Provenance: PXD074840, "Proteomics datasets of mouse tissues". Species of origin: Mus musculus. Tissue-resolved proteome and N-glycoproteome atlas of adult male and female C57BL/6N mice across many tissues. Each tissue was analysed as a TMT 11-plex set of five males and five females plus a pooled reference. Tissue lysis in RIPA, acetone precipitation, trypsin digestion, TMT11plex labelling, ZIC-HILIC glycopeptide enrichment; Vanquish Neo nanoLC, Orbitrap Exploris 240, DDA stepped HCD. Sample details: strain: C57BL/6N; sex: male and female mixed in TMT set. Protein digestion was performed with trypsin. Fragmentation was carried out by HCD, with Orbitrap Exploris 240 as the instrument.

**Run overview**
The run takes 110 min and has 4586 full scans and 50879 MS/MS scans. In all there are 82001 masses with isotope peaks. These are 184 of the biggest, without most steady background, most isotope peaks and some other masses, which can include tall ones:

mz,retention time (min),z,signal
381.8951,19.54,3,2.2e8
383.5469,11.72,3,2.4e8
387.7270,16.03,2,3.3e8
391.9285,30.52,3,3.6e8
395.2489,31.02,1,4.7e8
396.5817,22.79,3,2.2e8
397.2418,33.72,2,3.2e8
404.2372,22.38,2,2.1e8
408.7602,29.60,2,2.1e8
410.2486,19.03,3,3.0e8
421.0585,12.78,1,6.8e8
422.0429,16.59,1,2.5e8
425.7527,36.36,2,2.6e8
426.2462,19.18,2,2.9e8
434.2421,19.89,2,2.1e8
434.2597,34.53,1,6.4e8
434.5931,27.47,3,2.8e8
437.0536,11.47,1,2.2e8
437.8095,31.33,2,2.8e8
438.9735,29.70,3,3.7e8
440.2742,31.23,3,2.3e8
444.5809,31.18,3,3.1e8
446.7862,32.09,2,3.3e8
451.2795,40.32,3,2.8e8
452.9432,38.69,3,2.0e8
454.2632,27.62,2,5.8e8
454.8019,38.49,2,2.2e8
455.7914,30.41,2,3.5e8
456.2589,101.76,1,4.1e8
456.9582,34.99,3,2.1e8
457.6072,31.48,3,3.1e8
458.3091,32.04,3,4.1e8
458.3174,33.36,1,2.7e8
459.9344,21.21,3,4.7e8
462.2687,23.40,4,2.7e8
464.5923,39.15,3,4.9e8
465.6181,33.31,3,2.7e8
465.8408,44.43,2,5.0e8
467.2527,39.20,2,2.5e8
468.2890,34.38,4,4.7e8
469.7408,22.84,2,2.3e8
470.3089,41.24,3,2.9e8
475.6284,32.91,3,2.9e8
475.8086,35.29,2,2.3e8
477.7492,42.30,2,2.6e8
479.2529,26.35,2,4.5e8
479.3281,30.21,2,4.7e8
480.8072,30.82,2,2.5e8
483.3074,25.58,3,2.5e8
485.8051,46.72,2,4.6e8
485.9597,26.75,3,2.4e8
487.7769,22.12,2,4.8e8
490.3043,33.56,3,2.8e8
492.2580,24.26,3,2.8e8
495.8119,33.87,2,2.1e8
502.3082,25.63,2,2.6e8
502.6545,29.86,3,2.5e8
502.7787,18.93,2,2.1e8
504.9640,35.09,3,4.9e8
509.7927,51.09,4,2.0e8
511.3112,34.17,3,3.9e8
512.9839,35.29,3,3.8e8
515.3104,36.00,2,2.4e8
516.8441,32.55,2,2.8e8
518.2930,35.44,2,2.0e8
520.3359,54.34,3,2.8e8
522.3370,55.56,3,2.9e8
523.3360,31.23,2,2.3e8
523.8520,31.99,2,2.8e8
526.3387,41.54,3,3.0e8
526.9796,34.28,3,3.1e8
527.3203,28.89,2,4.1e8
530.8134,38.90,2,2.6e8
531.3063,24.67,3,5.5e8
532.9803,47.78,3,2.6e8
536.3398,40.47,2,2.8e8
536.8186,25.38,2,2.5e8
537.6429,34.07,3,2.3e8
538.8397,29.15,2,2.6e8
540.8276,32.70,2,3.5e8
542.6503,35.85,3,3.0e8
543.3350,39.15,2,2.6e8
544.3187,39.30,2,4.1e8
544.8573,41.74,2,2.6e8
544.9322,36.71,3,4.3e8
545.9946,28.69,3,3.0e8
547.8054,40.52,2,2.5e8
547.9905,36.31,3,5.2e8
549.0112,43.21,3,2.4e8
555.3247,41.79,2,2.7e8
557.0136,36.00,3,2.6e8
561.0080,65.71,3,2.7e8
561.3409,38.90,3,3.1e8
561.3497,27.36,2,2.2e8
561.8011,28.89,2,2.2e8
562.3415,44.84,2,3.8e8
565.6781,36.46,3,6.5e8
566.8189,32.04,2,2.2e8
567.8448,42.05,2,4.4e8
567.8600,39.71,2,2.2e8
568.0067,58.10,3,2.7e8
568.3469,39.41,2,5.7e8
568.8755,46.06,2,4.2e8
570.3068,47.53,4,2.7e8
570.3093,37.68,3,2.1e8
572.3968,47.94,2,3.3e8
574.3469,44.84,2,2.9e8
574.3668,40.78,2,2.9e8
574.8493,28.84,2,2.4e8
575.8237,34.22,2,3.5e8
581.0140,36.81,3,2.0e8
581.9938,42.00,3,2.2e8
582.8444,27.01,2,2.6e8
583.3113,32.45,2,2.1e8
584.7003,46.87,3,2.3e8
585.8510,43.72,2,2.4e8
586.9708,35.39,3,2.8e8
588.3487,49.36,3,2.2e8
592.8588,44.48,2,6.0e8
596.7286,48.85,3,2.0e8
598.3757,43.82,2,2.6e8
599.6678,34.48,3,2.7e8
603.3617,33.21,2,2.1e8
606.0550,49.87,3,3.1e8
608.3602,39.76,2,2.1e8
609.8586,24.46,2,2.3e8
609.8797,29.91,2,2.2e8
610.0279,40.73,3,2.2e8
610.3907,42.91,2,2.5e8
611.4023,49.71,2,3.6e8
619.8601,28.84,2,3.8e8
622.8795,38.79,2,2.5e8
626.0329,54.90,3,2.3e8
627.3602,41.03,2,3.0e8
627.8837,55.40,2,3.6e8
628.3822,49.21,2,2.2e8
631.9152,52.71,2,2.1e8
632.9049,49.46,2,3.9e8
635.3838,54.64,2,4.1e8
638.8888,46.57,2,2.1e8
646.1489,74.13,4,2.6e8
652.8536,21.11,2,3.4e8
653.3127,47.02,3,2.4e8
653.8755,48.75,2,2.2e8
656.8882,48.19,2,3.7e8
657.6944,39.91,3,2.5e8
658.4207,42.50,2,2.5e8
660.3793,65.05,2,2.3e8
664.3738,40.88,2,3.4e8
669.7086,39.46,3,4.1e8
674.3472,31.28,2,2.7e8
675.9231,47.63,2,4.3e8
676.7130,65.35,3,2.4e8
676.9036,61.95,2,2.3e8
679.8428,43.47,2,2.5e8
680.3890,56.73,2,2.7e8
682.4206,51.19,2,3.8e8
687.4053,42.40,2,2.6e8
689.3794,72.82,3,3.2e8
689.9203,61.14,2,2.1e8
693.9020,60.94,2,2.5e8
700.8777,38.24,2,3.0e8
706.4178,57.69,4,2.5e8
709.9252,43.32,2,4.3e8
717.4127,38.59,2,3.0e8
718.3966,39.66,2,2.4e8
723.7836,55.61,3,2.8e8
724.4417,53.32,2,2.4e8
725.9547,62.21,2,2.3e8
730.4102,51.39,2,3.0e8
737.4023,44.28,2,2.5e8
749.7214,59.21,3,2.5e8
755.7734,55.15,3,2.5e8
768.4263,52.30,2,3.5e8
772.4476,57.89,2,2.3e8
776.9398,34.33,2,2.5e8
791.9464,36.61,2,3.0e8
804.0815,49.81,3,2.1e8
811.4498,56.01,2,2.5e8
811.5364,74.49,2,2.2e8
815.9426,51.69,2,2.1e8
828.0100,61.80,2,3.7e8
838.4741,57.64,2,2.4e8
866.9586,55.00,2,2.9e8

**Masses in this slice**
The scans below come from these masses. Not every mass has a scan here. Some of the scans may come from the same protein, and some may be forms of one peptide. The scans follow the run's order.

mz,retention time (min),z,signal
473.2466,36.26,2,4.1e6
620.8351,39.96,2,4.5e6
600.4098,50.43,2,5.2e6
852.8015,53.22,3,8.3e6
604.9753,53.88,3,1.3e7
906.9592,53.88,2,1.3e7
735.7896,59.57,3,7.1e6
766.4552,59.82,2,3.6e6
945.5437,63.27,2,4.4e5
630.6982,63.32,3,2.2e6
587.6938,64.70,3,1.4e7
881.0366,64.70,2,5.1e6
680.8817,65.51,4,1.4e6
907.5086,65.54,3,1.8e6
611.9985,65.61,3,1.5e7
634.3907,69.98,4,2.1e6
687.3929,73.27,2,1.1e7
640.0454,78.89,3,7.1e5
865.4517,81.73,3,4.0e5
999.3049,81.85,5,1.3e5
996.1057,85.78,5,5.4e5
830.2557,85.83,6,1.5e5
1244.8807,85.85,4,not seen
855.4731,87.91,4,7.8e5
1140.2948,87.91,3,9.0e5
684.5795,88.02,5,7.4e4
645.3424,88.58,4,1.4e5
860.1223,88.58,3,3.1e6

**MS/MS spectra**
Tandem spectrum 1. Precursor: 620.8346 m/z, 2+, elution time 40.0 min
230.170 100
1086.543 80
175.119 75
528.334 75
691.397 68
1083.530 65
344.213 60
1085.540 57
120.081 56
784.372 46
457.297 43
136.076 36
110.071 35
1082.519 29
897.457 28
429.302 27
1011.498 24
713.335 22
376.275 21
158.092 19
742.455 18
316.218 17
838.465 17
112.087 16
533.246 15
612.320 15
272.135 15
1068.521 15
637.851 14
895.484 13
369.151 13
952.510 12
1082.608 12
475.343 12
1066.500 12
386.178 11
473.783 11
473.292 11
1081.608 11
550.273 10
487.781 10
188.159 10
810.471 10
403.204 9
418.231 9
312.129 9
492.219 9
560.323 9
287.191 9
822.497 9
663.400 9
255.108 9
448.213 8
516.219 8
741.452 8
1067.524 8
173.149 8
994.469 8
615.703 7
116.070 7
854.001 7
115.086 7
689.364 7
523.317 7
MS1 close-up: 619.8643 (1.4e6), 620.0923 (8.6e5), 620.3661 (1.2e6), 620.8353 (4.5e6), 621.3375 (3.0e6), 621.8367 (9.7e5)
Assignments: y1 = 175.119, y4 = 403.204, y5 = 550.273, y6 = 713.335, y7 = 784.372, y8 = 897.457, b1 = 344.213, b2 = 457.297, b3 = 528.334, b4 = 691.397, b5 = 838.465, b6 = 895.484, b7 = 952.510, y1-17 = 158.092, y2-17 = 272.135, y4-17 = 386.178, y5-17 = 533.246, a1 = 316.218, a2 = 429.302, a4 = 663.400, a5 = 810.471, prec-17^2 = 612.320, immonium R-17 = 112.087, immonium F = 120.081, immonium Y = 136.076, whole tag = 230.170
Best match: [TMT6plex]-NIAYFGGNR
Conf.: 0.99
Source protein: Pyrethroid hydrolase Ces2a (Ces2a, Q8QZR3)

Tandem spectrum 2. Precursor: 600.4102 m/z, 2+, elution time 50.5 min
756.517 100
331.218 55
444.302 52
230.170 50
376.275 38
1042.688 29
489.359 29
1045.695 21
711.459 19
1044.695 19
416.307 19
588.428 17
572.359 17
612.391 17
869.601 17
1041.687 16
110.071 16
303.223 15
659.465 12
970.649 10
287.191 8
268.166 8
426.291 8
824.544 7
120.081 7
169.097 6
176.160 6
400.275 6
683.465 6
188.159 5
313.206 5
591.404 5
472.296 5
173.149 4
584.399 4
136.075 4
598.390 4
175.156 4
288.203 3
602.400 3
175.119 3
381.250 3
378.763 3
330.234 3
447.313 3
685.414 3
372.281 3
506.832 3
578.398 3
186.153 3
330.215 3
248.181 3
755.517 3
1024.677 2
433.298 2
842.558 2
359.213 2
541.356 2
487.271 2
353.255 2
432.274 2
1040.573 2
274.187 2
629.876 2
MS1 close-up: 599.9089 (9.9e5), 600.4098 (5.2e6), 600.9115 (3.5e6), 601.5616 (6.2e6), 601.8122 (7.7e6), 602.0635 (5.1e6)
Assignments: y1 = 376.275, y2 = 489.359, y3 = 588.428, y4 = 659.465, y4^2 = 330.234, y5 = 756.517, y5^2 = 378.763, y6 = 869.601, b1 = 331.218, b2 = 444.302, b3 = 541.356, b4 = 612.391, b5 = 711.459, b6 = 824.544, b2-18 = 426.291, a1 = 303.223, a2 = 416.307, a4 = 584.399, a5 = 683.465, prec-18^2 = 591.404, internal-PA = 169.097, internal-PAV = 268.166, internal-LPAV = 381.250, whole tag = 230.170
Best match: [TMT6plex]-TLPAVLK[TMT6plex]
Conf.: 0.99
Source protein: Pyrethroid hydrolase Ces2a (Ces2a, Q8QZR3) (or a close relative)

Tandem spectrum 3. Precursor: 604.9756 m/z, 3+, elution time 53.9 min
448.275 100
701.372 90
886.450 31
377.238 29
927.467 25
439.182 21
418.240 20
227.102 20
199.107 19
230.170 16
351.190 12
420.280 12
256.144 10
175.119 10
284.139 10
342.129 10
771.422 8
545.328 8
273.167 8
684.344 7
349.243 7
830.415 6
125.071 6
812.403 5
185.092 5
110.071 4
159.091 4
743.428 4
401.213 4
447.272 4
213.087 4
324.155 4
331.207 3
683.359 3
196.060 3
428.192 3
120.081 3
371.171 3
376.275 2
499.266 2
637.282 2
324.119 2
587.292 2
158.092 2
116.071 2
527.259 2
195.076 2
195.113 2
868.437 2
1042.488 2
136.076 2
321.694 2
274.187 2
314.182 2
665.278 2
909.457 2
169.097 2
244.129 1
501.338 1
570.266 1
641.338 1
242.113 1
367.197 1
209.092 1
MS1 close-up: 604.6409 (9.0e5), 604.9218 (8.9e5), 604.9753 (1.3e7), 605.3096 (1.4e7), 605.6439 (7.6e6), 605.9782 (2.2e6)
Assignments: y1 = 175.119, y2 = 274.187, y3 = 331.207, y4 = 418.240, y6 = 701.372, y6^2 = 351.190, y7 = 830.415, y8 = 927.467, y9 = 1042.488, b1 = 377.238, b2 = 448.275, b3 = 545.328, b5 = 771.422, b6 = 886.450, y1-17 = 158.092, y3-17 = 314.182, y4-17 = 401.213, y5-17 = 587.292, y6-18 = 683.359, y6-17 = 684.344, y7-18 = 812.403, y8-18 = 909.457, b6-18 = 868.437, a1 = 349.243, a2 = 420.280, a5 = 743.428, internal-AP = 169.097, internal-DP-28 = 185.092, internal-PP = 195.113, internal-PE-28 = 199.107, internal-PE-18 = 209.092, internal-DP = 213.087, internal-PE = 227.102, internal-SGV = 244.129, internal-PW-28 = 256.144, internal-PW = 284.139, internal-PED-18 = 324.119, internal-PPE = 324.155, internal-PED = 342.129, internal-PWS = 371.171, internal-PWSG = 428.192, internal-PPED = 439.182, internal-PWSGV = 527.259, internal-PPEDPE = 665.278, immonium F = 120.081, immonium W = 159.091, whole tag = 230.170
Best match: [TMT6plex]-FAPPEDPEPWSGVR
Conf.: 0.99
Source protein: Pyrethroid hydrolase Ces2a (Ces2a, Q8QZR3)

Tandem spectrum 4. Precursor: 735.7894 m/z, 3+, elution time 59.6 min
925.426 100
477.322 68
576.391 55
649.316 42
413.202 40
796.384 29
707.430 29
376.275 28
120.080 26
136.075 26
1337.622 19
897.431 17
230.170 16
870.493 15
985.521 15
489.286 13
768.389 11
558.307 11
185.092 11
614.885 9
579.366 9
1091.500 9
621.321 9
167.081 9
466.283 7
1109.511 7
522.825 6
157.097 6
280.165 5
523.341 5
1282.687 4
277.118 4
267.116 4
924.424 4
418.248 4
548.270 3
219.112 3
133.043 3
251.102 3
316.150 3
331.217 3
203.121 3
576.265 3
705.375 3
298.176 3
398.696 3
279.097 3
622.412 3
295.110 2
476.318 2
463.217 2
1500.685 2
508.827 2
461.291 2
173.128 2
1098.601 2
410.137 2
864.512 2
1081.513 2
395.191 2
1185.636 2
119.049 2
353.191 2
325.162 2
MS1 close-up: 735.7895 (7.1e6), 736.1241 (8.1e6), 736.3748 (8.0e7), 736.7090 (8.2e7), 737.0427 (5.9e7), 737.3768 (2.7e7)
Assignments: y1 = 376.275, y2 = 523.341, y3 = 622.412, y5 = 864.512, b4^2 = 466.283, b5^2 = 522.825, b6^2 = 579.366, b7^2 = 614.885, immonium F = 120.080, whole tag = 230.170
Best match: [TMT6plex]-SK[TMT6plex]QEILAINQVFK[TMT6plex]
Conf.: 0.90
Source protein: Pyrethroid hydrolase Ces2a (Ces2a, Q8QZR3)
Likely interfering peptide: [TMT6plex]-TSAC[Carbamidomethyl]FEPSLDYMVTK[TMT6plex], charge 3, m/z 736.37; its peaks: b2 = 418.248, y2 = 477.322, b3 = 489.286, y3 = 576.391, b4 = 649.316, y4 = 707.430, b5 = 796.384, y5 = 870.493, b6 = 925.426, y6 = 985.521, y7 = 1098.601, b8 = 1109.511, y8 = 1185.636, y9 = 1282.687, b10 = 1337.622, b11 = 1500.685

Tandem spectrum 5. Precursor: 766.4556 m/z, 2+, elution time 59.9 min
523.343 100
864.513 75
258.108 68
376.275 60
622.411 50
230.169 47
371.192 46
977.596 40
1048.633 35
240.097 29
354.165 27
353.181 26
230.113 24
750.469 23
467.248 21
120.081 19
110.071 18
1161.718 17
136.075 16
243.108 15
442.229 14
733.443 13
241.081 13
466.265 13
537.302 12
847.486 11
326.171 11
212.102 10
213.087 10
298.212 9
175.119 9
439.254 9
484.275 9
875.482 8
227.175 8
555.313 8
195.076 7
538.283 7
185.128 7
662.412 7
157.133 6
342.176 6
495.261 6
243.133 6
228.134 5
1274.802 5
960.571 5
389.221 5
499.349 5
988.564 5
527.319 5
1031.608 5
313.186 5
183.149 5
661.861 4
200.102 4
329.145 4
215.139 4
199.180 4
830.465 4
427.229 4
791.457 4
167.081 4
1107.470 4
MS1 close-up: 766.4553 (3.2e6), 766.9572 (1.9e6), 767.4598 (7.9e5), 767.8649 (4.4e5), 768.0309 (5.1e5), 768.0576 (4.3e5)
Relative to scan 4, this peptide measures about 673.45 Da lighter. Shared peaks include scan 4's y1, y2, y3 and y5.
Assignments: y1 = 376.275, y2 = 523.343, y3 = 622.411, y4 = 750.469, y5 = 864.513, y6 = 977.596, y7 = 1048.633, y8 = 1161.718, y9 = 1274.802, b2 = 258.108, b3 = 371.192, b4 = 484.275, b5 = 555.313, y4-17 = 733.443, y5-17 = 847.486, y6-17 = 960.571, y7-17 = 1031.608, b2-18 = 240.097, b2-17 = 241.081, b3-18 = 353.181, b3-17 = 354.165, b4-18 = 466.265, b4-17 = 467.248, b5-18 = 537.302, b5-17 = 538.283, a2 = 230.113, a5 = 527.319, internal-LA-28 = 157.133, internal-LA = 185.128, internal-IL-28 = 199.180, internal-EI-28 = 215.139, internal-IL = 227.175, internal-IN = 228.134, internal-NQ = 243.108, internal-EI = 243.133, internal-ILA = 298.212, internal-NQV = 342.176, internal-AINQ = 427.229, immonium F = 120.081, whole tag = 230.169
Best match: QEILAINQVFK[TMT6plex]
Conf.: 0.99
Source protein: Pyrethroid hydrolase Ces2a (Ces2a, Q8QZR3)

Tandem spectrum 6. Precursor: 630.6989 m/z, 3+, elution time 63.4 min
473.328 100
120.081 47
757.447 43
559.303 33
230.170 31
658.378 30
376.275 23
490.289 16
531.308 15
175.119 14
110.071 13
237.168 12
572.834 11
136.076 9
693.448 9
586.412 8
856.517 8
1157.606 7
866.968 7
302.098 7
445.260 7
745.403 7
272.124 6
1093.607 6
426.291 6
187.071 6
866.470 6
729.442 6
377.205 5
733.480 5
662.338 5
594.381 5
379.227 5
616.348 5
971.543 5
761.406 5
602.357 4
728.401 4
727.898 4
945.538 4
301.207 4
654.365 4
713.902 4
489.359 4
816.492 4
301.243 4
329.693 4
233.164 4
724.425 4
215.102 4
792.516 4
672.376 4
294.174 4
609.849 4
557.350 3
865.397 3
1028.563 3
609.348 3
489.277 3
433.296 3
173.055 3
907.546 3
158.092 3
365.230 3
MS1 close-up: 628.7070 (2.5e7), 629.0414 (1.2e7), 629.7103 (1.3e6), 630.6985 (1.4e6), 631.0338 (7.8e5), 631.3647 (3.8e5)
Assignments: y1 = 376.275, y2 = 473.328, y2^2 = 237.168, y3 = 586.412, y4 = 733.480, b1 = 377.205, b2 = 490.289, b4 = 658.378, b5 = 757.447, b6 = 856.517, b7 = 971.543, b8 = 1028.563, b9 = 1157.606, b2-64 = 426.291, b4-64 = 594.381, b5-64 = 693.448, b6-64 = 792.516, b7-64 = 907.546, b9-64 = 1093.607, prec^2 = 945.538, internal-DG = 173.055, internal-GE = 187.071, internal-VD = 215.102, internal-VDG = 272.124, internal-DGE = 302.098, immonium F = 120.081, whole tag = 230.170
Best match: [TMT6plex]-M[Oxidation]IPAVVDGEFLPK[TMT6plex]
Conf.: 0.99
Source protein: Pyrethroid hydrolase Ces2a (Ces2a, Q8QZR3)

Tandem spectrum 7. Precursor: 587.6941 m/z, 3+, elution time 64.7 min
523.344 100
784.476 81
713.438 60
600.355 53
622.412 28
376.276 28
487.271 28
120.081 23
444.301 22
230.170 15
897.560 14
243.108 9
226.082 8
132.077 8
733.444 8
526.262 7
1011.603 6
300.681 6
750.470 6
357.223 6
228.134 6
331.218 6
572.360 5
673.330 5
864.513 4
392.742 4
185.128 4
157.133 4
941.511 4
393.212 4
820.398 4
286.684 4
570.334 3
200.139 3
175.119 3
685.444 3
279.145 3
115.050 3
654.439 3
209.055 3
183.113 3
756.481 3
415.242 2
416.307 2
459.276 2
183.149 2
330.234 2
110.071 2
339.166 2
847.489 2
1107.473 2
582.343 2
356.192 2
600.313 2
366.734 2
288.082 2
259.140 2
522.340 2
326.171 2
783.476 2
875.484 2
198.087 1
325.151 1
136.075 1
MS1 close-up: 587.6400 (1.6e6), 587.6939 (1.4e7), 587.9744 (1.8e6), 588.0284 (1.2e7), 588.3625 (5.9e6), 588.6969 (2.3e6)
Against scan 5, this peptide measures about 229.16 Da heavier. Recurring here: scan 5's y1, y2, y3, y4 and y5. Moved by the same mass: that scan's b2 to 487.271, b3 to 600.355, b4 to 713.438, b5 to 784.476.
Assignments: y1 = 376.276, y2 = 523.344, y3 = 622.412, y4 = 750.470, y5 = 864.513, b2 = 487.271, b3 = 600.355, b4 = 713.438, b5 = 784.476, b6 = 897.560, b7 = 1011.603, y4-17 = 733.444, y5-17 = 847.489, b3-18 = 582.343, a1 = 330.234, a2 = 459.276, a3 = 572.360, a4 = 685.444, a5 = 756.481, internal-LA-28 = 157.133, internal-LA = 185.128, internal-IN-28 = 200.139, internal-IN = 228.134, internal-NQ = 243.108, internal-INQ = 356.192, immonium F = 120.081, whole tag = 230.170
Best match: [TMT6plex]-QEILAINQVFK[TMT6plex]
Conf.: 0.99
Source protein: Pyrethroid hydrolase Ces2a (Ces2a, Q8QZR3)
Likely interfering peptide: [TMT6plex]-TIPIDGDFFSYTR, charge 3, m/z 587.64; its peaks: y1 = 175.119, b2 = 444.301, y4 = 526.262, b4 = 654.439, y5 = 673.330, y6 = 820.398, b7 = 941.511, y9 = 1107.473

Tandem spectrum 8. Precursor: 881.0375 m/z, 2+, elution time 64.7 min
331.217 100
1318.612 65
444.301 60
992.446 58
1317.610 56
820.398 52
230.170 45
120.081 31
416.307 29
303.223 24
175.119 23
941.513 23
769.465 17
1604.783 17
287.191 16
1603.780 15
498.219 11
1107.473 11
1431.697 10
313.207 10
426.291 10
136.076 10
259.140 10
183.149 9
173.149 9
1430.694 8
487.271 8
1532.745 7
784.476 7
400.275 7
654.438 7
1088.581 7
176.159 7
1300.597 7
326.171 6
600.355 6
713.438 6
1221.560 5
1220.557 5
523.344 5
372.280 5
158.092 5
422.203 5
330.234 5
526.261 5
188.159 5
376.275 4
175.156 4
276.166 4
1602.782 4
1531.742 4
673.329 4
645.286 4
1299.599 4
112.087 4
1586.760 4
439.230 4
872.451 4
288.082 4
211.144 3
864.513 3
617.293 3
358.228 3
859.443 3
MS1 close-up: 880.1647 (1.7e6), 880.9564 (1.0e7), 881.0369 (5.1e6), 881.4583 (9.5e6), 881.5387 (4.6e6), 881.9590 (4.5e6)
The same neutral mass as scan 7, at another charge and at about the same time. The peaks in common include that scan's b2, b3, b4, b5, y1, y2 and y5.
Assignments: y1 = 376.275, y2 = 523.344, y5 = 864.513, b1 = 358.228, b2 = 487.271, b3 = 600.355, b4 = 713.438, b5 = 784.476, a1 = 330.234, immonium F = 120.081, whole tag = 230.170
Best match: [TMT6plex]-QEILAINQVFK[TMT6plex]
Conf.: 0.90
Source protein: Pyrethroid hydrolase Ces2a (Ces2a, Q8QZR3)
Likely interfering peptide: [TMT6plex]-TIPIDGDFFSYTR, charge 2, m/z 880.96; its peaks: y1 = 175.119, y2 = 276.166, y3 = 439.230, b2 = 444.301, y4 = 526.261, b4 = 654.438, y5 = 673.329, b5 = 769.465, y6 = 820.398, b7 = 941.513, y8 = 992.446, b8 = 1088.581, y9 = 1107.473, y10 = 1220.557, y11 = 1317.610, y12 = 1430.694

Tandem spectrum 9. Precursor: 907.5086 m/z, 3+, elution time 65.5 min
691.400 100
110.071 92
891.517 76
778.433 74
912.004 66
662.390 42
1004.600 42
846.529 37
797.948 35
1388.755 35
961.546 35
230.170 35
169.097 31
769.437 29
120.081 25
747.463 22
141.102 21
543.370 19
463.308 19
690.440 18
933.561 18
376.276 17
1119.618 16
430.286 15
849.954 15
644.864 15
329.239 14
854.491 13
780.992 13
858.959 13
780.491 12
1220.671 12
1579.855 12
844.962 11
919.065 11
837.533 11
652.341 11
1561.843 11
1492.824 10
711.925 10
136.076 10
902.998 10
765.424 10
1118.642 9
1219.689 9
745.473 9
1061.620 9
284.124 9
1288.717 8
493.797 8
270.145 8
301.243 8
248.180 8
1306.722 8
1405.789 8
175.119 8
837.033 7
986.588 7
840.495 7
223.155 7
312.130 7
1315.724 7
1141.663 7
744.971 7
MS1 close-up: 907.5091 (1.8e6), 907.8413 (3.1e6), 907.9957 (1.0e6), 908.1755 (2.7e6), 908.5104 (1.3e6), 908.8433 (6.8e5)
Assignments: y1 = 376.276, y2 = 463.308, y4 = 691.400, y5 = 778.433, y6 = 891.517, y8 = 1141.663, y10 = 1315.724, b1 = 329.239, b2 = 430.286, b3 = 543.370, b4 = 690.440, b5 = 747.463, b6 = 846.529, b7 = 933.561, b8 = 1004.600, b9 = 1061.620, b10 = 1118.642, b11 = 1219.689, b12 = 1306.722, b13 = 1405.789, b14 = 1492.824, b15 = 1579.855, b16^2 = 858.959, y2-18^2 = 223.155, y7-18^2 = 493.797, b8-18 = 986.588, b12-18 = 1288.717, b15-18 = 1561.843, b16-18^2 = 849.954, a1 = 301.243, internal-SSH = 312.130, immonium H = 110.071, immonium F = 120.081, whole tag = 230.170
Best match: [TMT6plex]-VTIFGVSAGGTSVSSHILSPMSK[TMT6plex]
Conf.: 0.99
Source protein: Pyrethroid hydrolase Ces2a (Ces2a, Q8QZR3)

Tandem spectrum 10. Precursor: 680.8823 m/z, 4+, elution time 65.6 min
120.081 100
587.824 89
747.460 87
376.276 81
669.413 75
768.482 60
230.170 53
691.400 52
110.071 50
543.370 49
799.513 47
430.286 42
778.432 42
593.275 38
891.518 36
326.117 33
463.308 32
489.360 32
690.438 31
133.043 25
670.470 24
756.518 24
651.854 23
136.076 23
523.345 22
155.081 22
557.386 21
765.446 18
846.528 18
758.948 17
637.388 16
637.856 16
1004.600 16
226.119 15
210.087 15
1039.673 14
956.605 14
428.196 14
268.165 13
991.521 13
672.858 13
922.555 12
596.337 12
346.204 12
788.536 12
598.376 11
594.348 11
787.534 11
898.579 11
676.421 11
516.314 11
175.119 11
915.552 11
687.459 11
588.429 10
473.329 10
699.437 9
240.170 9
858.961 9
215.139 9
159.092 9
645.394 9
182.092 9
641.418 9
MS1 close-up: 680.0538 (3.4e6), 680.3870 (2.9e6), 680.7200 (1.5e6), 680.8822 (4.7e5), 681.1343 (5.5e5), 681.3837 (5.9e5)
Same neutral mass as scan 9, in a different charge state and at about the same time. Shared peaks include that scan's b6, b8, b16^2, y1, y2, y4, y5 and y6.
Assignments: y1 = 376.276, y2 = 463.308, y3 = 594.348, y4 = 691.400, y4^2 = 346.204, y5 = 778.432, y6 = 891.518, b2 = 430.286, b3 = 543.370, b4 = 690.438, b5 = 747.460, b6 = 846.528, b8 = 1004.600, b16^2 = 858.961, b7-18 = 915.552, internal-TI = 215.139, immonium H = 110.071, immonium F = 120.081, whole tag = 230.170
Best match: [TMT6plex]-VTIFGVSAGGTSVSSHILSPMSK[TMT6plex]
Conf.: 0.99
Source protein: Pyrethroid hydrolase Ces2a (Ces2a, Q8QZR3)
Likely interfering peptide: [TMT6plex]-LTLLEVGC[Carbamidomethyl]GTGANFK[TMT6plex], charge 3, m/z 680.05; its peaks: y2 = 523.345, b3 = 557.386, y3 = 637.388, b4 = 670.470, y5 = 765.446, b5 = 799.513, b6 = 898.579

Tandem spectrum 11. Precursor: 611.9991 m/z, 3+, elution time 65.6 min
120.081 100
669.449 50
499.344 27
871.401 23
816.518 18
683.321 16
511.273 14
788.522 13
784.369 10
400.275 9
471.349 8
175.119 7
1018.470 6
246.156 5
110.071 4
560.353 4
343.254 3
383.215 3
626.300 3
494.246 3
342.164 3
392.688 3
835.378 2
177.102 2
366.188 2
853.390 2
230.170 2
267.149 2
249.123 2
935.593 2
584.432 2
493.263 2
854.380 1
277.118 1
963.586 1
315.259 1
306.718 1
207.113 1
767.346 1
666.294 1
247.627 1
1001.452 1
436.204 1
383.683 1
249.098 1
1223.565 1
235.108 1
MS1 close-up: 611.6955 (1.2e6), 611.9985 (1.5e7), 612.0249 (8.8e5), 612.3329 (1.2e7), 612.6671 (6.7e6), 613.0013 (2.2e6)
Assignments: y1 = 175.119, y2 = 246.156, y3 = 383.215, y4 = 511.273, y5 = 626.300, y6 = 683.321, y6^2 = 342.164, y7 = 784.369, y7^2 = 392.688, y8 = 871.401, y8^2 = 436.204, y9 = 1018.470, b1 = 343.254, b2 = 400.275, b3 = 499.344, b5 = 669.449, b6 = 816.518, b7 = 963.586, y3-17 = 366.188, y4-18 = 493.263, y4-17 = 494.246, y4-17^2 = 247.627, y6-17 = 666.294, y7-17 = 767.346, y7-18^2 = 383.683, y8-18 = 853.390, y8-17 = 854.380, y9-17 = 1001.452, a1 = 315.259, a3 = 471.349, a6 = 788.522, a7 = 935.593, internal-FS-28 = 207.113, internal-FS = 235.108, immonium H = 110.071, immonium F = 120.081, whole tag = 230.170
Best match: [TMT6plex]-LGVLGFFSTGDQHAR
Conf.: 0.99
Source protein: Pyrethroid hydrolase Ces2a (Ces2a, Q8QZR3) (or a close relative)

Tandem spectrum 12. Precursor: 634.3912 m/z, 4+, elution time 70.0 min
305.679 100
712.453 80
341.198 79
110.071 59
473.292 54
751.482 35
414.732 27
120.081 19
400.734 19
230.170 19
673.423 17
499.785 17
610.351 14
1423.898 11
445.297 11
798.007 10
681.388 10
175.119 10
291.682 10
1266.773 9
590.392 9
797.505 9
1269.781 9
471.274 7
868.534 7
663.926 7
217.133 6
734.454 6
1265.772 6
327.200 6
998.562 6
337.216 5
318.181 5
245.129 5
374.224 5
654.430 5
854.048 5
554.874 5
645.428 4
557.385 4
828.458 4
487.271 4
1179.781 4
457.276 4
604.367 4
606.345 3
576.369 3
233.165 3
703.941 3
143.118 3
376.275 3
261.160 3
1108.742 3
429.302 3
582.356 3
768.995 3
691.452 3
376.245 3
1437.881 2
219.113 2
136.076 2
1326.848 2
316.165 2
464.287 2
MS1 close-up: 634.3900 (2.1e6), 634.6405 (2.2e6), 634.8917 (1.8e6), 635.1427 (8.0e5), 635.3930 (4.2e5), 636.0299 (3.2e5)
Assignments: y1 = 175.119, y6 = 654.430, y7 = 751.482, y7^2 = 376.245, y8 = 1108.742, y8^2 = 554.874, y9 = 1179.781, y9^2 = 590.392, y10 = 1326.848, y10^2 = 663.926, y11 = 1423.898, y11^2 = 712.453, y12^2 = 768.995, y13^2 = 797.505, y14^2 = 854.048, b2 = 374.224, b3 = 473.292, b4 = 610.351, b4^2 = 305.679, b5 = 681.388, b5^2 = 341.198, b6 = 828.458, b6^2 = 414.732, b7^2 = 471.274, b8 = 998.562, b8^2 = 499.785, y7-17 = 734.454, y11-17^2 = 703.941, a3 = 445.297, a4 = 582.356, internal-PF-28 = 217.133, internal-AF = 219.113, internal-FL-28 = 233.165, internal-PF = 245.129, internal-FL = 261.160, internal-PFA = 316.165, internal-FLG = 318.181, internal-AK[TMT6plex] = 429.302, internal-PPVGL = 464.287, internal-FAK[TMT6plex] = 576.369, internal-PFAK[TMT6plex] = 673.423, immonium H = 110.071, immonium F = 120.081, whole tag = 230.170, y13^2 iso1 = 798.007
Best match: [TMT6plex]-SGVHAFLGIPFAK[TMT6plex]PPVGLLR
Conf.: 0.99
Source protein: Pyrethroid hydrolase Ces2a (Ces2a, Q8QZR3)

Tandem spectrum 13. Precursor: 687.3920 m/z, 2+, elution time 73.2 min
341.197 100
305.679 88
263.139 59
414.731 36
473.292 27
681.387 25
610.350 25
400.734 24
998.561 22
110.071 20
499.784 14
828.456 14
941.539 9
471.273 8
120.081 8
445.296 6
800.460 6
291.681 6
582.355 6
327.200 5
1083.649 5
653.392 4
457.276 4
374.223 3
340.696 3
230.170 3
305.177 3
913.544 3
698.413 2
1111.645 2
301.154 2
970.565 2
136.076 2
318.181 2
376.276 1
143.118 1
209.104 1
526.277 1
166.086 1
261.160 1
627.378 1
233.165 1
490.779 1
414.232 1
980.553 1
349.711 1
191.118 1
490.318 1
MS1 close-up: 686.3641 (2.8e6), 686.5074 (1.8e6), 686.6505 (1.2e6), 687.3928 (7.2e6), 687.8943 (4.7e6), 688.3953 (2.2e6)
Against scan 12, the neutral mass is about 1160.77 Da lighter. Shared peaks include scan 12's b4, b5, b5^2, b6, b6^2, b7^2, b8 and b8^2. Moved by the same mass: scan 12's y10 to 166.086 (y1 here), y11 to 263.139 (y2 here).
Assignments: y1 = 166.086, y2 = 263.139, b2 = 374.223, b3 = 473.292, b4 = 610.350, b5 = 681.387, b5^2 = 341.197, b6 = 828.456, b6^2 = 414.731, b7 = 941.539, b7^2 = 471.273, b8 = 998.561, b8^2 = 499.784, b9 = 1111.645, b8-18 = 980.553, b8-18^2 = 490.779, a3 = 445.296, a4 = 582.355, a5 = 653.392, a6 = 800.460, a7 = 913.544, a8 = 970.565, a9 = 1083.649, internal-HA = 209.104, internal-FL-28 = 233.165, internal-FL = 261.160, internal-FLG = 318.181, immonium H = 110.071, immonium F = 120.081, whole tag = 230.170
Best match: [TMT6plex]-SGVHAFLGIPF
Conf.: 0.99
Source protein: Pyrethroid hydrolase Ces2a (Ces2a, Q8QZR3)

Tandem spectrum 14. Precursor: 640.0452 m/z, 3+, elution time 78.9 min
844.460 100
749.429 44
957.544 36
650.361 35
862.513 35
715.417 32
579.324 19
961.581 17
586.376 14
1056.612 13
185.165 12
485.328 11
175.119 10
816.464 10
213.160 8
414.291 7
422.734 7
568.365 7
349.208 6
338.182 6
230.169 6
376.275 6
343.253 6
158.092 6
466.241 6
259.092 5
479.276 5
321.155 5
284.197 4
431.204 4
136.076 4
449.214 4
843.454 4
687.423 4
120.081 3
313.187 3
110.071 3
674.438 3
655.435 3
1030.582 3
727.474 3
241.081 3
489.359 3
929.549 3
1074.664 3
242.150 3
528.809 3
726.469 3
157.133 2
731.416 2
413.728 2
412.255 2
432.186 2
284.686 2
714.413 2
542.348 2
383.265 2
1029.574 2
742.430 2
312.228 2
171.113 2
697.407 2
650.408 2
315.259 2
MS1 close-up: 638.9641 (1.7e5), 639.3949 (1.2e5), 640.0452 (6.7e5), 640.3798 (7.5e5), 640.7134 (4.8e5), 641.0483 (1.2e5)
Assignments: y1 = 175.119, y2 = 338.182, y3 = 466.241, y4 = 579.324, y5 = 650.361, y6 = 749.429, y7 = 862.513, y8 = 961.581, y9 = 1074.664, b1 = 343.253, b2 = 414.291, b3 = 485.328, b4 = 586.376, b5 = 715.417, b6 = 844.460, b7 = 957.544, b8 = 1056.612, y1-17 = 158.092, y2-17 = 321.155, y3-17 = 449.214, b4-18 = 568.365, b5-18 = 697.407, a1 = 315.259, a5 = 687.423, a6 = 816.464, a7 = 929.549, internal-VA = 171.113, internal-IV-28 = 185.165, internal-IV = 213.160, internal-EE-18 = 241.081, internal-IQ = 242.150, internal-EE = 259.092, internal-IVA = 284.197, internal-VIV = 312.228, internal-AIQ = 313.187, internal-VIVA = 383.265, internal-VAIQ = 412.255, immonium Y = 136.076, whole tag = 230.169
Best match: [TMT6plex]-LAATEEIVIVAIQYR
Conf.: 0.99
Source protein: Pyrethroid hydrolase Ces2a (Ces2a, Q8QZR3)
Likely interfering peptide: [TMT6plex]-ILAQATSDLVNAIK[TMT6plex], charge 3, m/z 639.06; its peaks: y1 = 376.275, y2 = 489.359, b4 = 655.435, y4 = 674.438, b5 = 726.469, b8 = 1029.574

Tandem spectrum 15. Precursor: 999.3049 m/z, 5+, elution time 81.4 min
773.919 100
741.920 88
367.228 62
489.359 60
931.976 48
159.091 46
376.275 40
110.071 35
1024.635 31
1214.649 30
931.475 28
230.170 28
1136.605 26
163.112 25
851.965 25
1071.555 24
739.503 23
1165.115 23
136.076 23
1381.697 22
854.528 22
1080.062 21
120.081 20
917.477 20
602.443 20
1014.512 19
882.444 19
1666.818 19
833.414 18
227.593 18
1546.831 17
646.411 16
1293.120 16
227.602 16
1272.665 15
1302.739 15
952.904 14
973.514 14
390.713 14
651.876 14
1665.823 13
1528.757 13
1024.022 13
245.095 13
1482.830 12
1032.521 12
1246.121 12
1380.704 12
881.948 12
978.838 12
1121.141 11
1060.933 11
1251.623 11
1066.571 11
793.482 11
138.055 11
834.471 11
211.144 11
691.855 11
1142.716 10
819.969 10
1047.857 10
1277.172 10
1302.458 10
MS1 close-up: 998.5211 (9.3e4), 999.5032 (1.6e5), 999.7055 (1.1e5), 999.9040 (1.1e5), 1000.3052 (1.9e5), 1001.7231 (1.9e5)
Assignments: y1 = 376.275, y2 = 489.359, y3 = 602.443, y4 = 739.503, y5 = 854.528, y7 = 1024.635, y9 = 1302.739, y9^2 = 651.876, y11 = 1546.831, y11^2 = 773.919, y13^2 = 851.965, y15^2 = 973.514, b1 = 367.228, b5 = 834.471, b10 = 1381.697, b11 = 1528.757, b12 = 1665.823, b12^2 = 833.414, b13^2 = 881.948, b14^2 = 931.475, b17^2 = 1080.062, b18^2 = 1136.605, b19^2 = 1165.115, b20^2 = 1214.649, y11-64 = 1482.830, y11-64^2 = 741.920, y13-64^2 = 819.969, b16-18^2 = 1014.512, b17-17^2 = 1071.555, internal-PM[Oxidation] = 245.095, immonium H = 110.071, immonium F = 120.081, immonium W = 159.091, whole tag = 230.170, b13^2 iso1 = 882.444, b14^2 iso1 = 931.976, b12 iso1 = 1666.818
Best match: [TMT6plex]-HPQELLTSMDFHPVPSIIGVNTDEC[Carbamidomethyl]GWGVPM[Oxidation]FMGLDHIIK[TMT6plex]
Conf.: 0.85
Other contenders: [TMT6plex]-HPQELLTSMDFHPVPSIIGVNTDEC[Carbamidomethyl]GWGVPMFM[Oxidation]GLDHIIK[TMT6plex] (0.15)
These differ only in where the modification sits.
Source protein: Pyrethroid hydrolase Ces2a (Ces2a, Q8QZR3)

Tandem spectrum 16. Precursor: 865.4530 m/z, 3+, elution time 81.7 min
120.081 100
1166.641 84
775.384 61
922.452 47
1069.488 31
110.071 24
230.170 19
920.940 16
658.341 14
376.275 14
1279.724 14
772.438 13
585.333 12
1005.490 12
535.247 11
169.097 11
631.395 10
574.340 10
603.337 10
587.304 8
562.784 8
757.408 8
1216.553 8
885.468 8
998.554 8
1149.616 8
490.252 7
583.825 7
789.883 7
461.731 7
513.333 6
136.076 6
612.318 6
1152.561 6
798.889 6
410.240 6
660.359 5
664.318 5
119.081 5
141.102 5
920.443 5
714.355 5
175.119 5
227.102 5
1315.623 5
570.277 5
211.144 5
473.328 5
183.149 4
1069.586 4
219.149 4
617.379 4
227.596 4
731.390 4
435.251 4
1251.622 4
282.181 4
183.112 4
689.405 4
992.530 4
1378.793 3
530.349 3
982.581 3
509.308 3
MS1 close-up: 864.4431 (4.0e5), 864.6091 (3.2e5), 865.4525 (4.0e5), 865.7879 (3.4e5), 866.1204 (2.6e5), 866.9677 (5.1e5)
Assignments: y1 = 175.119, y4 = 587.304, y5 = 658.341, y6 = 757.408, y7 = 885.468, y8 = 998.554, y9 = 1069.586, y10 = 1166.641, y10^2 = 583.825, y11 = 1279.724, y12 = 1378.793, b2 = 490.252, b3 = 603.337, b4 = 660.359, b5 = 775.384, b6 = 922.452, b7 = 1069.488, b8 = 1216.553, b9 = 1315.623, y4-17 = 570.277, y10-17 = 1149.616, b7-64 = 1005.490, b8-64 = 1152.561, b9-64 = 1251.622, internal-PA-28 = 141.102, internal-PA = 169.097, internal-IP-28 = 183.149, internal-IP = 211.144, internal-IPA = 282.181, internal-PALQ = 410.240, internal-PALQV = 509.308, immonium H = 110.071, immonium F = 120.081, whole tag = 230.170
Best match: [TMT6plex]-EMLGDFM[Oxidation]FVIPALQVAHFQR
Conf.: 0.99
Source protein: Pyrethroid hydrolase Ces2a (Ces2a, Q8QZR3)

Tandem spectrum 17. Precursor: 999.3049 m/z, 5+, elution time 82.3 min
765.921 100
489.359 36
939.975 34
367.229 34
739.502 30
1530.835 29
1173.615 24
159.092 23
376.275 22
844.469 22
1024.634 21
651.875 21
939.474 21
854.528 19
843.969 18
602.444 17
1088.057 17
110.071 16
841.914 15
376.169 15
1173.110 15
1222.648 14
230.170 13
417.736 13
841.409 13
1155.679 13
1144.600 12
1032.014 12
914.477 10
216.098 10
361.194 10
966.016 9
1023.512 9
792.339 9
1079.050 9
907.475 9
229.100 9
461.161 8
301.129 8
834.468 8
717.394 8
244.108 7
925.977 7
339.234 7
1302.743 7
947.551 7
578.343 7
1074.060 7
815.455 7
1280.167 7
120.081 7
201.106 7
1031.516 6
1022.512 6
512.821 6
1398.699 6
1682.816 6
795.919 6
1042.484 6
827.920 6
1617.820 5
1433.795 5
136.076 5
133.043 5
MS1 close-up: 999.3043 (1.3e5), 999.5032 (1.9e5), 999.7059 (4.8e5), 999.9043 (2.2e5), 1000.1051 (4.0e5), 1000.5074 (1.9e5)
Same precursor as scan 15. A modification may sit on another residue here, which would move the fragments between the two sites. The peaks in common include that scan's y1, y2, y3, y4, y5, y7, y9 and y9^2.
Assignments: y1 = 376.275, y2 = 489.359, y3 = 602.444, y4 = 739.502, y5 = 854.528, y7 = 1024.634, y7^2 = 512.821, y8 = 1155.679, y8^2 = 578.343, y9 = 1302.743, y9^2 = 651.875, y10 = 1433.795, y10^2 = 717.394, y11 = 1530.835, y11^2 = 765.921, y12^2 = 815.455, y13^2 = 843.969, b1 = 367.229, b4^2 = 361.194, b5 = 834.468, b5^2 = 417.736, b6 = 947.551, b12^2 = 841.409, b14^2 = 939.474, b16^2 = 1031.516, b17^2 = 1088.057, b18^2 = 1144.600, b19^2 = 1173.110, b20^2 = 1222.648, b12-64 = 1617.820, b16-18^2 = 1022.512, b17-18^2 = 1079.050, a1 = 339.234, internal-PM-28 = 201.106, internal-NT = 216.098, internal-PM = 229.100, internal-GW = 244.108, internal-GWG = 301.129, internal-PMF = 376.169, internal-C[Carbamidomethyl]GWG = 461.161, immonium H = 110.071, immonium F = 120.081, immonium C(cam) = 133.043, immonium W = 159.092, whole tag = 230.170, b12^2 iso1 = 841.914, y13^2 iso1 = 844.469, b14^2 iso1 = 939.975, b16^2 iso1 = 1032.014, b19^2 iso1 = 1173.615
Best match: [TMT6plex]-HPQELLTSM[Oxidation]DFHPVPSIIGVNTDEC[Carbamidomethyl]GWGVPMFMGLDHIIK[TMT6plex]
Conf.: 0.99
Source protein: Pyrethroid hydrolase Ces2a (Ces2a, Q8QZR3)

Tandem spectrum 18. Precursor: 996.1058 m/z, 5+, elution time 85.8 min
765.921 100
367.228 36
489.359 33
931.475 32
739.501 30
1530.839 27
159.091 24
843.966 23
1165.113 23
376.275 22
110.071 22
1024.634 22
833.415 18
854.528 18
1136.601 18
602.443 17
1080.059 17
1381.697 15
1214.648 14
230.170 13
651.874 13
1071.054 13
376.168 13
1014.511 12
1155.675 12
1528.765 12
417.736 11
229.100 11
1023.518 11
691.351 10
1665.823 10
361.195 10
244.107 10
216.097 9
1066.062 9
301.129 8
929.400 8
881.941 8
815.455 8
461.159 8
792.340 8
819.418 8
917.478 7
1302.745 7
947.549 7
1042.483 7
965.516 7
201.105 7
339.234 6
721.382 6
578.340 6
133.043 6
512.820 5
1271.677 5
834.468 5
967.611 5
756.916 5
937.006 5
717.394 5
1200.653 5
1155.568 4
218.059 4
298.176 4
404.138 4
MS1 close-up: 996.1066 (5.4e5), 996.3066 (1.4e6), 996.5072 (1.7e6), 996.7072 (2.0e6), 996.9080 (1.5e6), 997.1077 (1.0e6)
Relative to scan 15, the neutral mass is about 16.00 Da lighter. Recurring here: scan 15's y1, y2, y3, y4, y5, y7, y9 and y9^2. Moved by the same mass, divided by the ion's charge: that scan's y11 to 1530.839, y11^2 to 765.921, y13^2 to 843.966, y15^2 to 965.516.
Assignments: y1 = 376.275, y2 = 489.359, y3 = 602.443, y4 = 739.501, y5 = 854.528, y6 = 967.611, y7 = 1024.634, y7^2 = 512.820, y8 = 1155.675, y8^2 = 578.340, y9 = 1302.745, y9^2 = 651.874, y10^2 = 717.394, y11 = 1530.839, y11^2 = 765.921, y12^2 = 815.455, y13^2 = 843.966, y14^2 = 937.006, y15^2 = 965.516, b1 = 367.228, b4 = 721.382, b4^2 = 361.195, b5 = 834.468, b5^2 = 417.736, b6 = 947.549, b10 = 1381.697, b10^2 = 691.351, b11 = 1528.765, b12 = 1665.823, b12^2 = 833.415, b13^2 = 881.941, b14^2 = 931.475, b16^2 = 1023.518, b17^2 = 1080.059, b18^2 = 1136.601, b19^2 = 1165.113, b20^2 = 1214.648, b21^2 = 1271.677, y11-18^2 = 756.916, b16-18^2 = 1014.511, b17-18^2 = 1071.054, a1 = 339.234, internal-PM-28 = 201.105, internal-NT = 216.097, internal-C[Carbamidomethyl]G = 218.059, internal-PM = 229.100, internal-GW = 244.107, internal-PSI = 298.176, internal-GWG = 301.129, internal-PMF = 376.168, internal-C[Carbamidomethyl]GW = 404.138, internal-C[Carbamidomethyl]GWG = 461.159, immonium H = 110.071, immonium C(cam) = 133.043, immonium W = 159.091, whole tag = 230.170
Best match: [TMT6plex]-HPQELLTSMDFHPVPSIIGVNTDEC[Carbamidomethyl]GWGVPMFMGLDHIIK[TMT6plex]
Conf.: 0.99
Source protein: Pyrethroid hydrolase Ces2a (Ces2a, Q8QZR3)

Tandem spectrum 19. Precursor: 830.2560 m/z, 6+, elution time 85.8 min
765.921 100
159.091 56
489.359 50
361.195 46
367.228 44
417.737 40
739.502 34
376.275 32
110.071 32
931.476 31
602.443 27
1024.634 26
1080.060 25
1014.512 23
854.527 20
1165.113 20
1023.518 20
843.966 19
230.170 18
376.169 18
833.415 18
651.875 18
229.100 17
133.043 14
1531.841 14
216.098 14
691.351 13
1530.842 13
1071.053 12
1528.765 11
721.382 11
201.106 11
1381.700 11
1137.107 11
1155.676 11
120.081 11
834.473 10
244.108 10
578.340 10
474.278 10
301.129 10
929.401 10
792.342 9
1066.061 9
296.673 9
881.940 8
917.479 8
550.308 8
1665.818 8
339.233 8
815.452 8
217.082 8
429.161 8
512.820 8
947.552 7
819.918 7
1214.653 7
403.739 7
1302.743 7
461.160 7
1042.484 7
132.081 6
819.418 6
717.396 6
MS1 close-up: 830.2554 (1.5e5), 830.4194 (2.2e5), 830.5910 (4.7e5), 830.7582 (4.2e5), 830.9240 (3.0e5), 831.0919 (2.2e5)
The same neutral mass as scan 18, in a different charge state and at about the same time. The peaks in common include that scan's y8^2, y9, y9^2, y10^2, y11, y11^2, y12^2 and y13^2.
Assignments: y1 = 376.275, y2 = 489.359, y3 = 602.443, y4 = 739.502, y5 = 854.527, y7 = 1024.634, y7^2 = 512.820, y8 = 1155.676, y8^2 = 578.340, y9 = 1302.743, y9^2 = 651.875, y10^2 = 717.396, y11 = 1530.842, y11^2 = 765.921, y12^2 = 815.452, y13^2 = 843.966, b1 = 367.228, b3^2 = 296.673, b4 = 721.382, b4^2 = 361.195, b5 = 834.473, b5^2 = 417.737, b6 = 947.552, b6^2 = 474.278, b10 = 1381.700, b10^2 = 691.351, b11 = 1528.765, b12 = 1665.818, b12^2 = 833.415, b13^2 = 881.940, b14^2 = 931.476, b16^2 = 1023.518, b17^2 = 1080.060, b19^2 = 1165.113, b20^2 = 1214.653, b16-18^2 = 1014.512, b17-18^2 = 1071.053, a1 = 339.233, internal-PM-28 = 201.106, internal-NT = 216.098, internal-TD = 217.082, internal-PM = 229.100, internal-GW = 244.108, internal-GWG = 301.129, internal-PMF = 376.169, internal-C[Carbamidomethyl]GWG = 461.160, immonium H = 110.071, immonium F = 120.081, immonium C(cam) = 133.043, immonium W = 159.091, whole tag = 230.170, y11 iso1 = 1531.841
Best match: [TMT6plex]-HPQELLTSMDFHPVPSIIGVNTDEC[Carbamidomethyl]GWGVPMFMGLDHIIK[TMT6plex]
Conf.: 0.99
Source protein: Pyrethroid hydrolase Ces2a (Ces2a, Q8QZR3)

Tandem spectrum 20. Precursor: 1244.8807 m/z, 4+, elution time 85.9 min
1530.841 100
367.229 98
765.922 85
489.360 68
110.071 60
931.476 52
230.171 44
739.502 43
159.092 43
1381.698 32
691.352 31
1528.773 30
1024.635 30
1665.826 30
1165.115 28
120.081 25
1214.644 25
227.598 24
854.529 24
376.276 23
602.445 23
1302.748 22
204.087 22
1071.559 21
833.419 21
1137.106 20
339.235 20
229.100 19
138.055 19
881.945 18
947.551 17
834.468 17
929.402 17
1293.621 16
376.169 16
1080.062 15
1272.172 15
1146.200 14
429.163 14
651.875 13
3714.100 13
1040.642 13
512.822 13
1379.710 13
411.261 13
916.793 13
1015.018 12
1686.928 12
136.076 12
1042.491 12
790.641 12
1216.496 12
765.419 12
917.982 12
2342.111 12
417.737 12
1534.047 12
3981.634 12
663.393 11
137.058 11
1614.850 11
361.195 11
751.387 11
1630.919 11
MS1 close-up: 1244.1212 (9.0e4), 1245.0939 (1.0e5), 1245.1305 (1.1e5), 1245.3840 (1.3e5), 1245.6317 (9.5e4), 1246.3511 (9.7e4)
The same neutral mass as scan 18, in a different charge state and at about the same time. The peaks in common include that scan's y4, y5, y7, y7^2, y9, y9^2, y11 and y11^2.
Assignments: y1 = 376.276, y2 = 489.360, y3 = 602.445, y4 = 739.502, y5 = 854.529, y7 = 1024.635, y7^2 = 512.822, y9 = 1302.748, y9^2 = 651.875, y11 = 1530.841, y11^2 = 765.922, y13 = 1686.928, b1 = 367.229, b4^2 = 361.195, b5 = 834.468, b5^2 = 417.737, b6 = 947.551, b10 = 1381.698, b10^2 = 691.352, b11 = 1528.773, b12 = 1665.826, b12^2 = 833.419, b13^2 = 881.945, b14^2 = 931.476, b17^2 = 1080.062, b19^2 = 1165.115, b20^2 = 1214.644, b23^2 = 1379.710, a1 = 339.235, internal-PM = 229.100, internal-PMF = 376.169, internal-PSII = 411.261, immonium H = 110.071, immonium F = 120.081, immonium W = 159.092, whole tag = 230.171
Best match: [TMT6plex]-HPQELLTSMDFHPVPSIIGVNTDEC[Carbamidomethyl]GWGVPMFMGLDHIIK[TMT6plex]
Conf.: 0.99
Source protein: Pyrethroid hydrolase Ces2a (Ces2a, Q8QZR3)

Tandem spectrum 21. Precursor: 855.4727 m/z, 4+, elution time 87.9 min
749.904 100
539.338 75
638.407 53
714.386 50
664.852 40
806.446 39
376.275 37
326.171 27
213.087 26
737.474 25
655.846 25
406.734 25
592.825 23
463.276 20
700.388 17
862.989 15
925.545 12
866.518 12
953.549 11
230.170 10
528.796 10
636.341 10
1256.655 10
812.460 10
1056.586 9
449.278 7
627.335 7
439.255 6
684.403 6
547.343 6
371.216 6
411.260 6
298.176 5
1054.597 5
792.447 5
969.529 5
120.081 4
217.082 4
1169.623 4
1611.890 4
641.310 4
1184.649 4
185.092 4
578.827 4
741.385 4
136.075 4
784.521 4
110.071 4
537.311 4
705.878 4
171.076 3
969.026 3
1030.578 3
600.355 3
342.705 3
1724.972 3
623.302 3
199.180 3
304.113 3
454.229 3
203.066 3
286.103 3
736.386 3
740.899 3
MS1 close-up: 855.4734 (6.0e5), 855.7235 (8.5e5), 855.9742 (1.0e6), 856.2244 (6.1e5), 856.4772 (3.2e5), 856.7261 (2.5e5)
Assignments: y1 = 376.275, y2 = 539.338, y3 = 638.407, y4 = 737.474, y5 = 866.518, y6 = 953.549, y7 = 1054.597, y8 = 1169.623, y9 = 1256.655, b3 = 547.343, b4 = 684.403, b4^2 = 342.705, b5^2 = 371.216, b6 = 812.460, b6^2 = 406.734, b7 = 925.545, b7^2 = 463.276, b8 = 1056.586, b8^2 = 528.796, b9 = 1184.649, b9^2 = 592.825, b10^2 = 636.341, b11^2 = 664.852, b12^2 = 714.386, b13^2 = 749.904, b14 = 1611.890, b14^2 = 806.446, b15 = 1724.972, b15^2 = 862.989, b17^2 = 969.026, b10-18^2 = 627.335, b11-18^2 = 655.846, b12-17^2 = 705.878, b13-18^2 = 740.899, b13-17^2 = 741.385, internal-PD-28 = 185.092, internal-SD = 203.066, internal-PD = 213.087, internal-DT = 217.082, internal-SDT-18 = 286.103, internal-SDT = 304.113, internal-LPD = 326.171, internal-LLPD = 439.255, internal-PDLISD = 641.310, immonium H = 110.071, immonium F = 120.081, immonium Y = 136.075, whole tag = 230.170, b17^2 iso1 = 969.529
Best match: [TMT6plex]-GLFHGAIMQSGVALLPDLISDTSEVVYK[TMT6plex]
Conf.: 0.99
Source protein: Pyrethroid hydrolase Ces2a (Ces2a, Q8QZR3)

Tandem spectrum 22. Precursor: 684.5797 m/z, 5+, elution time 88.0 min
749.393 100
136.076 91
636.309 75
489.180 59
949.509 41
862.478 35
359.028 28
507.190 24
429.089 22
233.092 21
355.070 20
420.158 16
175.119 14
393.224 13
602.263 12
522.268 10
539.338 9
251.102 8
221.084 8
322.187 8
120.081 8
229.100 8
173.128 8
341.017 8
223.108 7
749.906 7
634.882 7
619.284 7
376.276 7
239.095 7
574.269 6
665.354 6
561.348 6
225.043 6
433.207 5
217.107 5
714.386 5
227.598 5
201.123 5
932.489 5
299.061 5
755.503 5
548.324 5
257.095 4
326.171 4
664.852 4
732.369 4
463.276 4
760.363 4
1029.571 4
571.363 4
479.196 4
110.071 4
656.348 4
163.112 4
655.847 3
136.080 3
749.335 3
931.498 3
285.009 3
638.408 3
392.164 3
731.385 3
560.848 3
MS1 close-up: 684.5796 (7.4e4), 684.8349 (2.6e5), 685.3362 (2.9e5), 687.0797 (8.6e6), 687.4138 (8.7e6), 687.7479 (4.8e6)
The same neutral mass as scan 21, in a different charge state and at about the same time. The peaks in common include that scan's b7^2, b11^2, b12^2, b13^2, y1, y2 and y3.
Assignments: y1 = 376.276, y2 = 539.338, y3 = 638.408, b7^2 = 463.276, b11^2 = 664.852, b12^2 = 714.386, b13^2 = 749.906, b11-18^2 = 655.847, immonium H = 110.071, immonium F = 120.081, immonium Y = 136.076, b11-18^2 iso1 = 656.348, b11^2 iso1 = 665.354
Best match: [TMT6plex]-GLFHGAIMQSGVALLPDLISDTSEVVYK[TMT6plex]
Conf.: 0.90
Source protein: Pyrethroid hydrolase Ces2a (Ces2a, Q8QZR3)

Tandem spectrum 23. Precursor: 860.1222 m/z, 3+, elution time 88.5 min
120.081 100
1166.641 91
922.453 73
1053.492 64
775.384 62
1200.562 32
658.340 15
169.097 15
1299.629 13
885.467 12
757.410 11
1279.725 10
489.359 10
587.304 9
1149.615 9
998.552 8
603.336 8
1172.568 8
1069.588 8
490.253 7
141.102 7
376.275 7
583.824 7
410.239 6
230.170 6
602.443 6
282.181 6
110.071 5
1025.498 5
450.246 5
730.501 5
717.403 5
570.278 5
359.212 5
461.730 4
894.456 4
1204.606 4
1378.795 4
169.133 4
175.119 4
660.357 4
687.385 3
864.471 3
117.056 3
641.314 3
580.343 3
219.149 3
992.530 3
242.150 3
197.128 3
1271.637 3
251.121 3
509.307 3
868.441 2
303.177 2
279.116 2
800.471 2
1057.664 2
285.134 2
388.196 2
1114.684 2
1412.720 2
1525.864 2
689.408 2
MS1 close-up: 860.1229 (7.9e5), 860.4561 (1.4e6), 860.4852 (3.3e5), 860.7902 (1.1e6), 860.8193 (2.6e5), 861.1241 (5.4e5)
Against scan 16, the neutral mass is about 15.99 Da lighter. The peaks in common include scan 16's y6, y7, y8, y9, y10, y10^2, y11 and y12. Moved by the same mass: that scan's b7 to 1053.492, b8 to 1200.562, b9 to 1299.629.
Assignments: y1 = 175.119, y2 = 303.177, y3 = 450.246, y4 = 587.304, y5 = 658.340, y6 = 757.410, y7 = 885.467, y8 = 998.552, y9 = 1069.588, y10 = 1166.641, y10^2 = 583.824, y11 = 1279.725, y12 = 1378.795, y13 = 1525.864, b1 = 359.212, b2 = 490.253, b3 = 603.336, b4 = 660.357, b5 = 775.384, b6 = 922.453, b7 = 1053.492, b8 = 1200.562, b9 = 1299.629, b10 = 1412.720, y4-17 = 570.278, y5-17 = 641.314, y7-17 = 868.441, y10-17 = 1149.615, a6 = 894.456, a7 = 1025.498, a8 = 1172.568, a9 = 1271.637, internal-PA-28 = 141.102, internal-PA = 169.097, internal-LQ = 242.150, internal-FM-28 = 251.121, internal-FM = 279.116, internal-IPA = 282.181, internal-HF = 285.134, internal-PALQ = 410.239, internal-PALQV = 509.307, internal-PALQVA = 580.343, immonium H = 110.071, immonium F = 120.081, whole tag = 230.170
Best match: [TMT6plex]-EMLGDFMFVIPALQVAHFQR
Conf.: 0.99
Source protein: Pyrethroid hydrolase Ces2a (Ces2a, Q8QZR3)

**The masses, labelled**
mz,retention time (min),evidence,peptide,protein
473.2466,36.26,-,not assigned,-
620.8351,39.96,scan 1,[TMT6plex]-NIAYFGGNR,Ces2a
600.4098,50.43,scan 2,[TMT6plex]-TLPAVLK[TMT6plex],Ces2a (or a close relative)
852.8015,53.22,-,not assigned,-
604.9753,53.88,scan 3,[TMT6plex]-FAPPEDPEPWSGVR,Ces2a
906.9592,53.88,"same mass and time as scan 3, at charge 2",[TMT6plex]-FAPPEDPEPWSGVR,Ces2a
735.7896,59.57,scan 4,[TMT6plex]-SK[TMT6plex]QEILAINQVFK[TMT6plex],Ces2a
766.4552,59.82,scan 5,QEILAINQVFK[TMT6plex],Ces2a
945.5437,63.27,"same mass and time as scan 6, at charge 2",[TMT6plex]-M[Oxidation]IPAVVDGEFLPK[TMT6plex],Ces2a
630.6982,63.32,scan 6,[TMT6plex]-M[Oxidation]IPAVVDGEFLPK[TMT6plex],Ces2a
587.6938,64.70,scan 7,[TMT6plex]-QEILAINQVFK[TMT6plex],Ces2a
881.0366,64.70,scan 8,[TMT6plex]-QEILAINQVFK[TMT6plex],Ces2a
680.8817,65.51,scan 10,[TMT6plex]-VTIFGVSAGGTSVSSHILSPMSK[TMT6plex],Ces2a
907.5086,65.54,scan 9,[TMT6plex]-VTIFGVSAGGTSVSSHILSPMSK[TMT6plex],Ces2a
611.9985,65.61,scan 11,[TMT6plex]-LGVLGFFSTGDQHAR,Ces2a (or a close relative)
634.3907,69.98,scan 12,[TMT6plex]-SGVHAFLGIPFAK[TMT6plex]PPVGLLR,Ces2a
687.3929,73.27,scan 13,[TMT6plex]-SGVHAFLGIPF,Ces2a
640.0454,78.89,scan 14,[TMT6plex]-LAATEEIVIVAIQYR,Ces2a
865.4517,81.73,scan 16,[TMT6plex]-EMLGDFM[Oxidation]FVIPALQVAHFQR,Ces2a
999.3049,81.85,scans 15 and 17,[TMT6plex]-HPQELLTSM[Oxidation]DFHPVPSIIGVNTDEC[Carbamidomethyl]GWGVPMFMGLDHIIK[TMT6plex],Ces2a
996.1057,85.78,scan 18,[TMT6plex]-HPQELLTSMDFHPVPSIIGVNTDEC[Carbamidomethyl]GWGVPMFMGLDHIIK[TMT6plex],Ces2a
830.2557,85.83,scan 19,[TMT6plex]-HPQELLTSMDFHPVPSIIGVNTDEC[Carbamidomethyl]GWGVPMFMGLDHIIK[TMT6plex],Ces2a
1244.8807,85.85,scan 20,[TMT6plex]-HPQELLTSMDFHPVPSIIGVNTDEC[Carbamidomethyl]GWGVPMFMGLDHIIK[TMT6plex],Ces2a
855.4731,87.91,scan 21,[TMT6plex]-GLFHGAIMQSGVALLPDLISDTSEVVYK[TMT6plex],Ces2a
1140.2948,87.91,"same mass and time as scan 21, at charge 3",[TMT6plex]-GLFHGAIMQSGVALLPDLISDTSEVVYK[TMT6plex],Ces2a
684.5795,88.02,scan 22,[TMT6plex]-GLFHGAIMQSGVALLPDLISDTSEVVYK[TMT6plex],Ces2a
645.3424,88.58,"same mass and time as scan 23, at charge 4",[TMT6plex]-EMLGDFMFVIPALQVAHFQR,Ces2a
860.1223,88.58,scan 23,[TMT6plex]-EMLGDFMFVIPALQVAHFQR,Ces2a

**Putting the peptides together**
- Scans 1, 2, 3, 4, 5, 6, 7, 8, 9, 10, 11, 12, 13, 14, 15, 16, 17, 18, 19, 20, 21, 22 and 23: 14 peptides of Pyrethroid hydrolase Ces2a (Ces2a, Q8QZR3). These scans cover residues 53-86, 163-192, 210-218, 221-271, 295-360, 366-372 and 408-427 of its 558 residues. 2 of the peptides could also come from a close relative.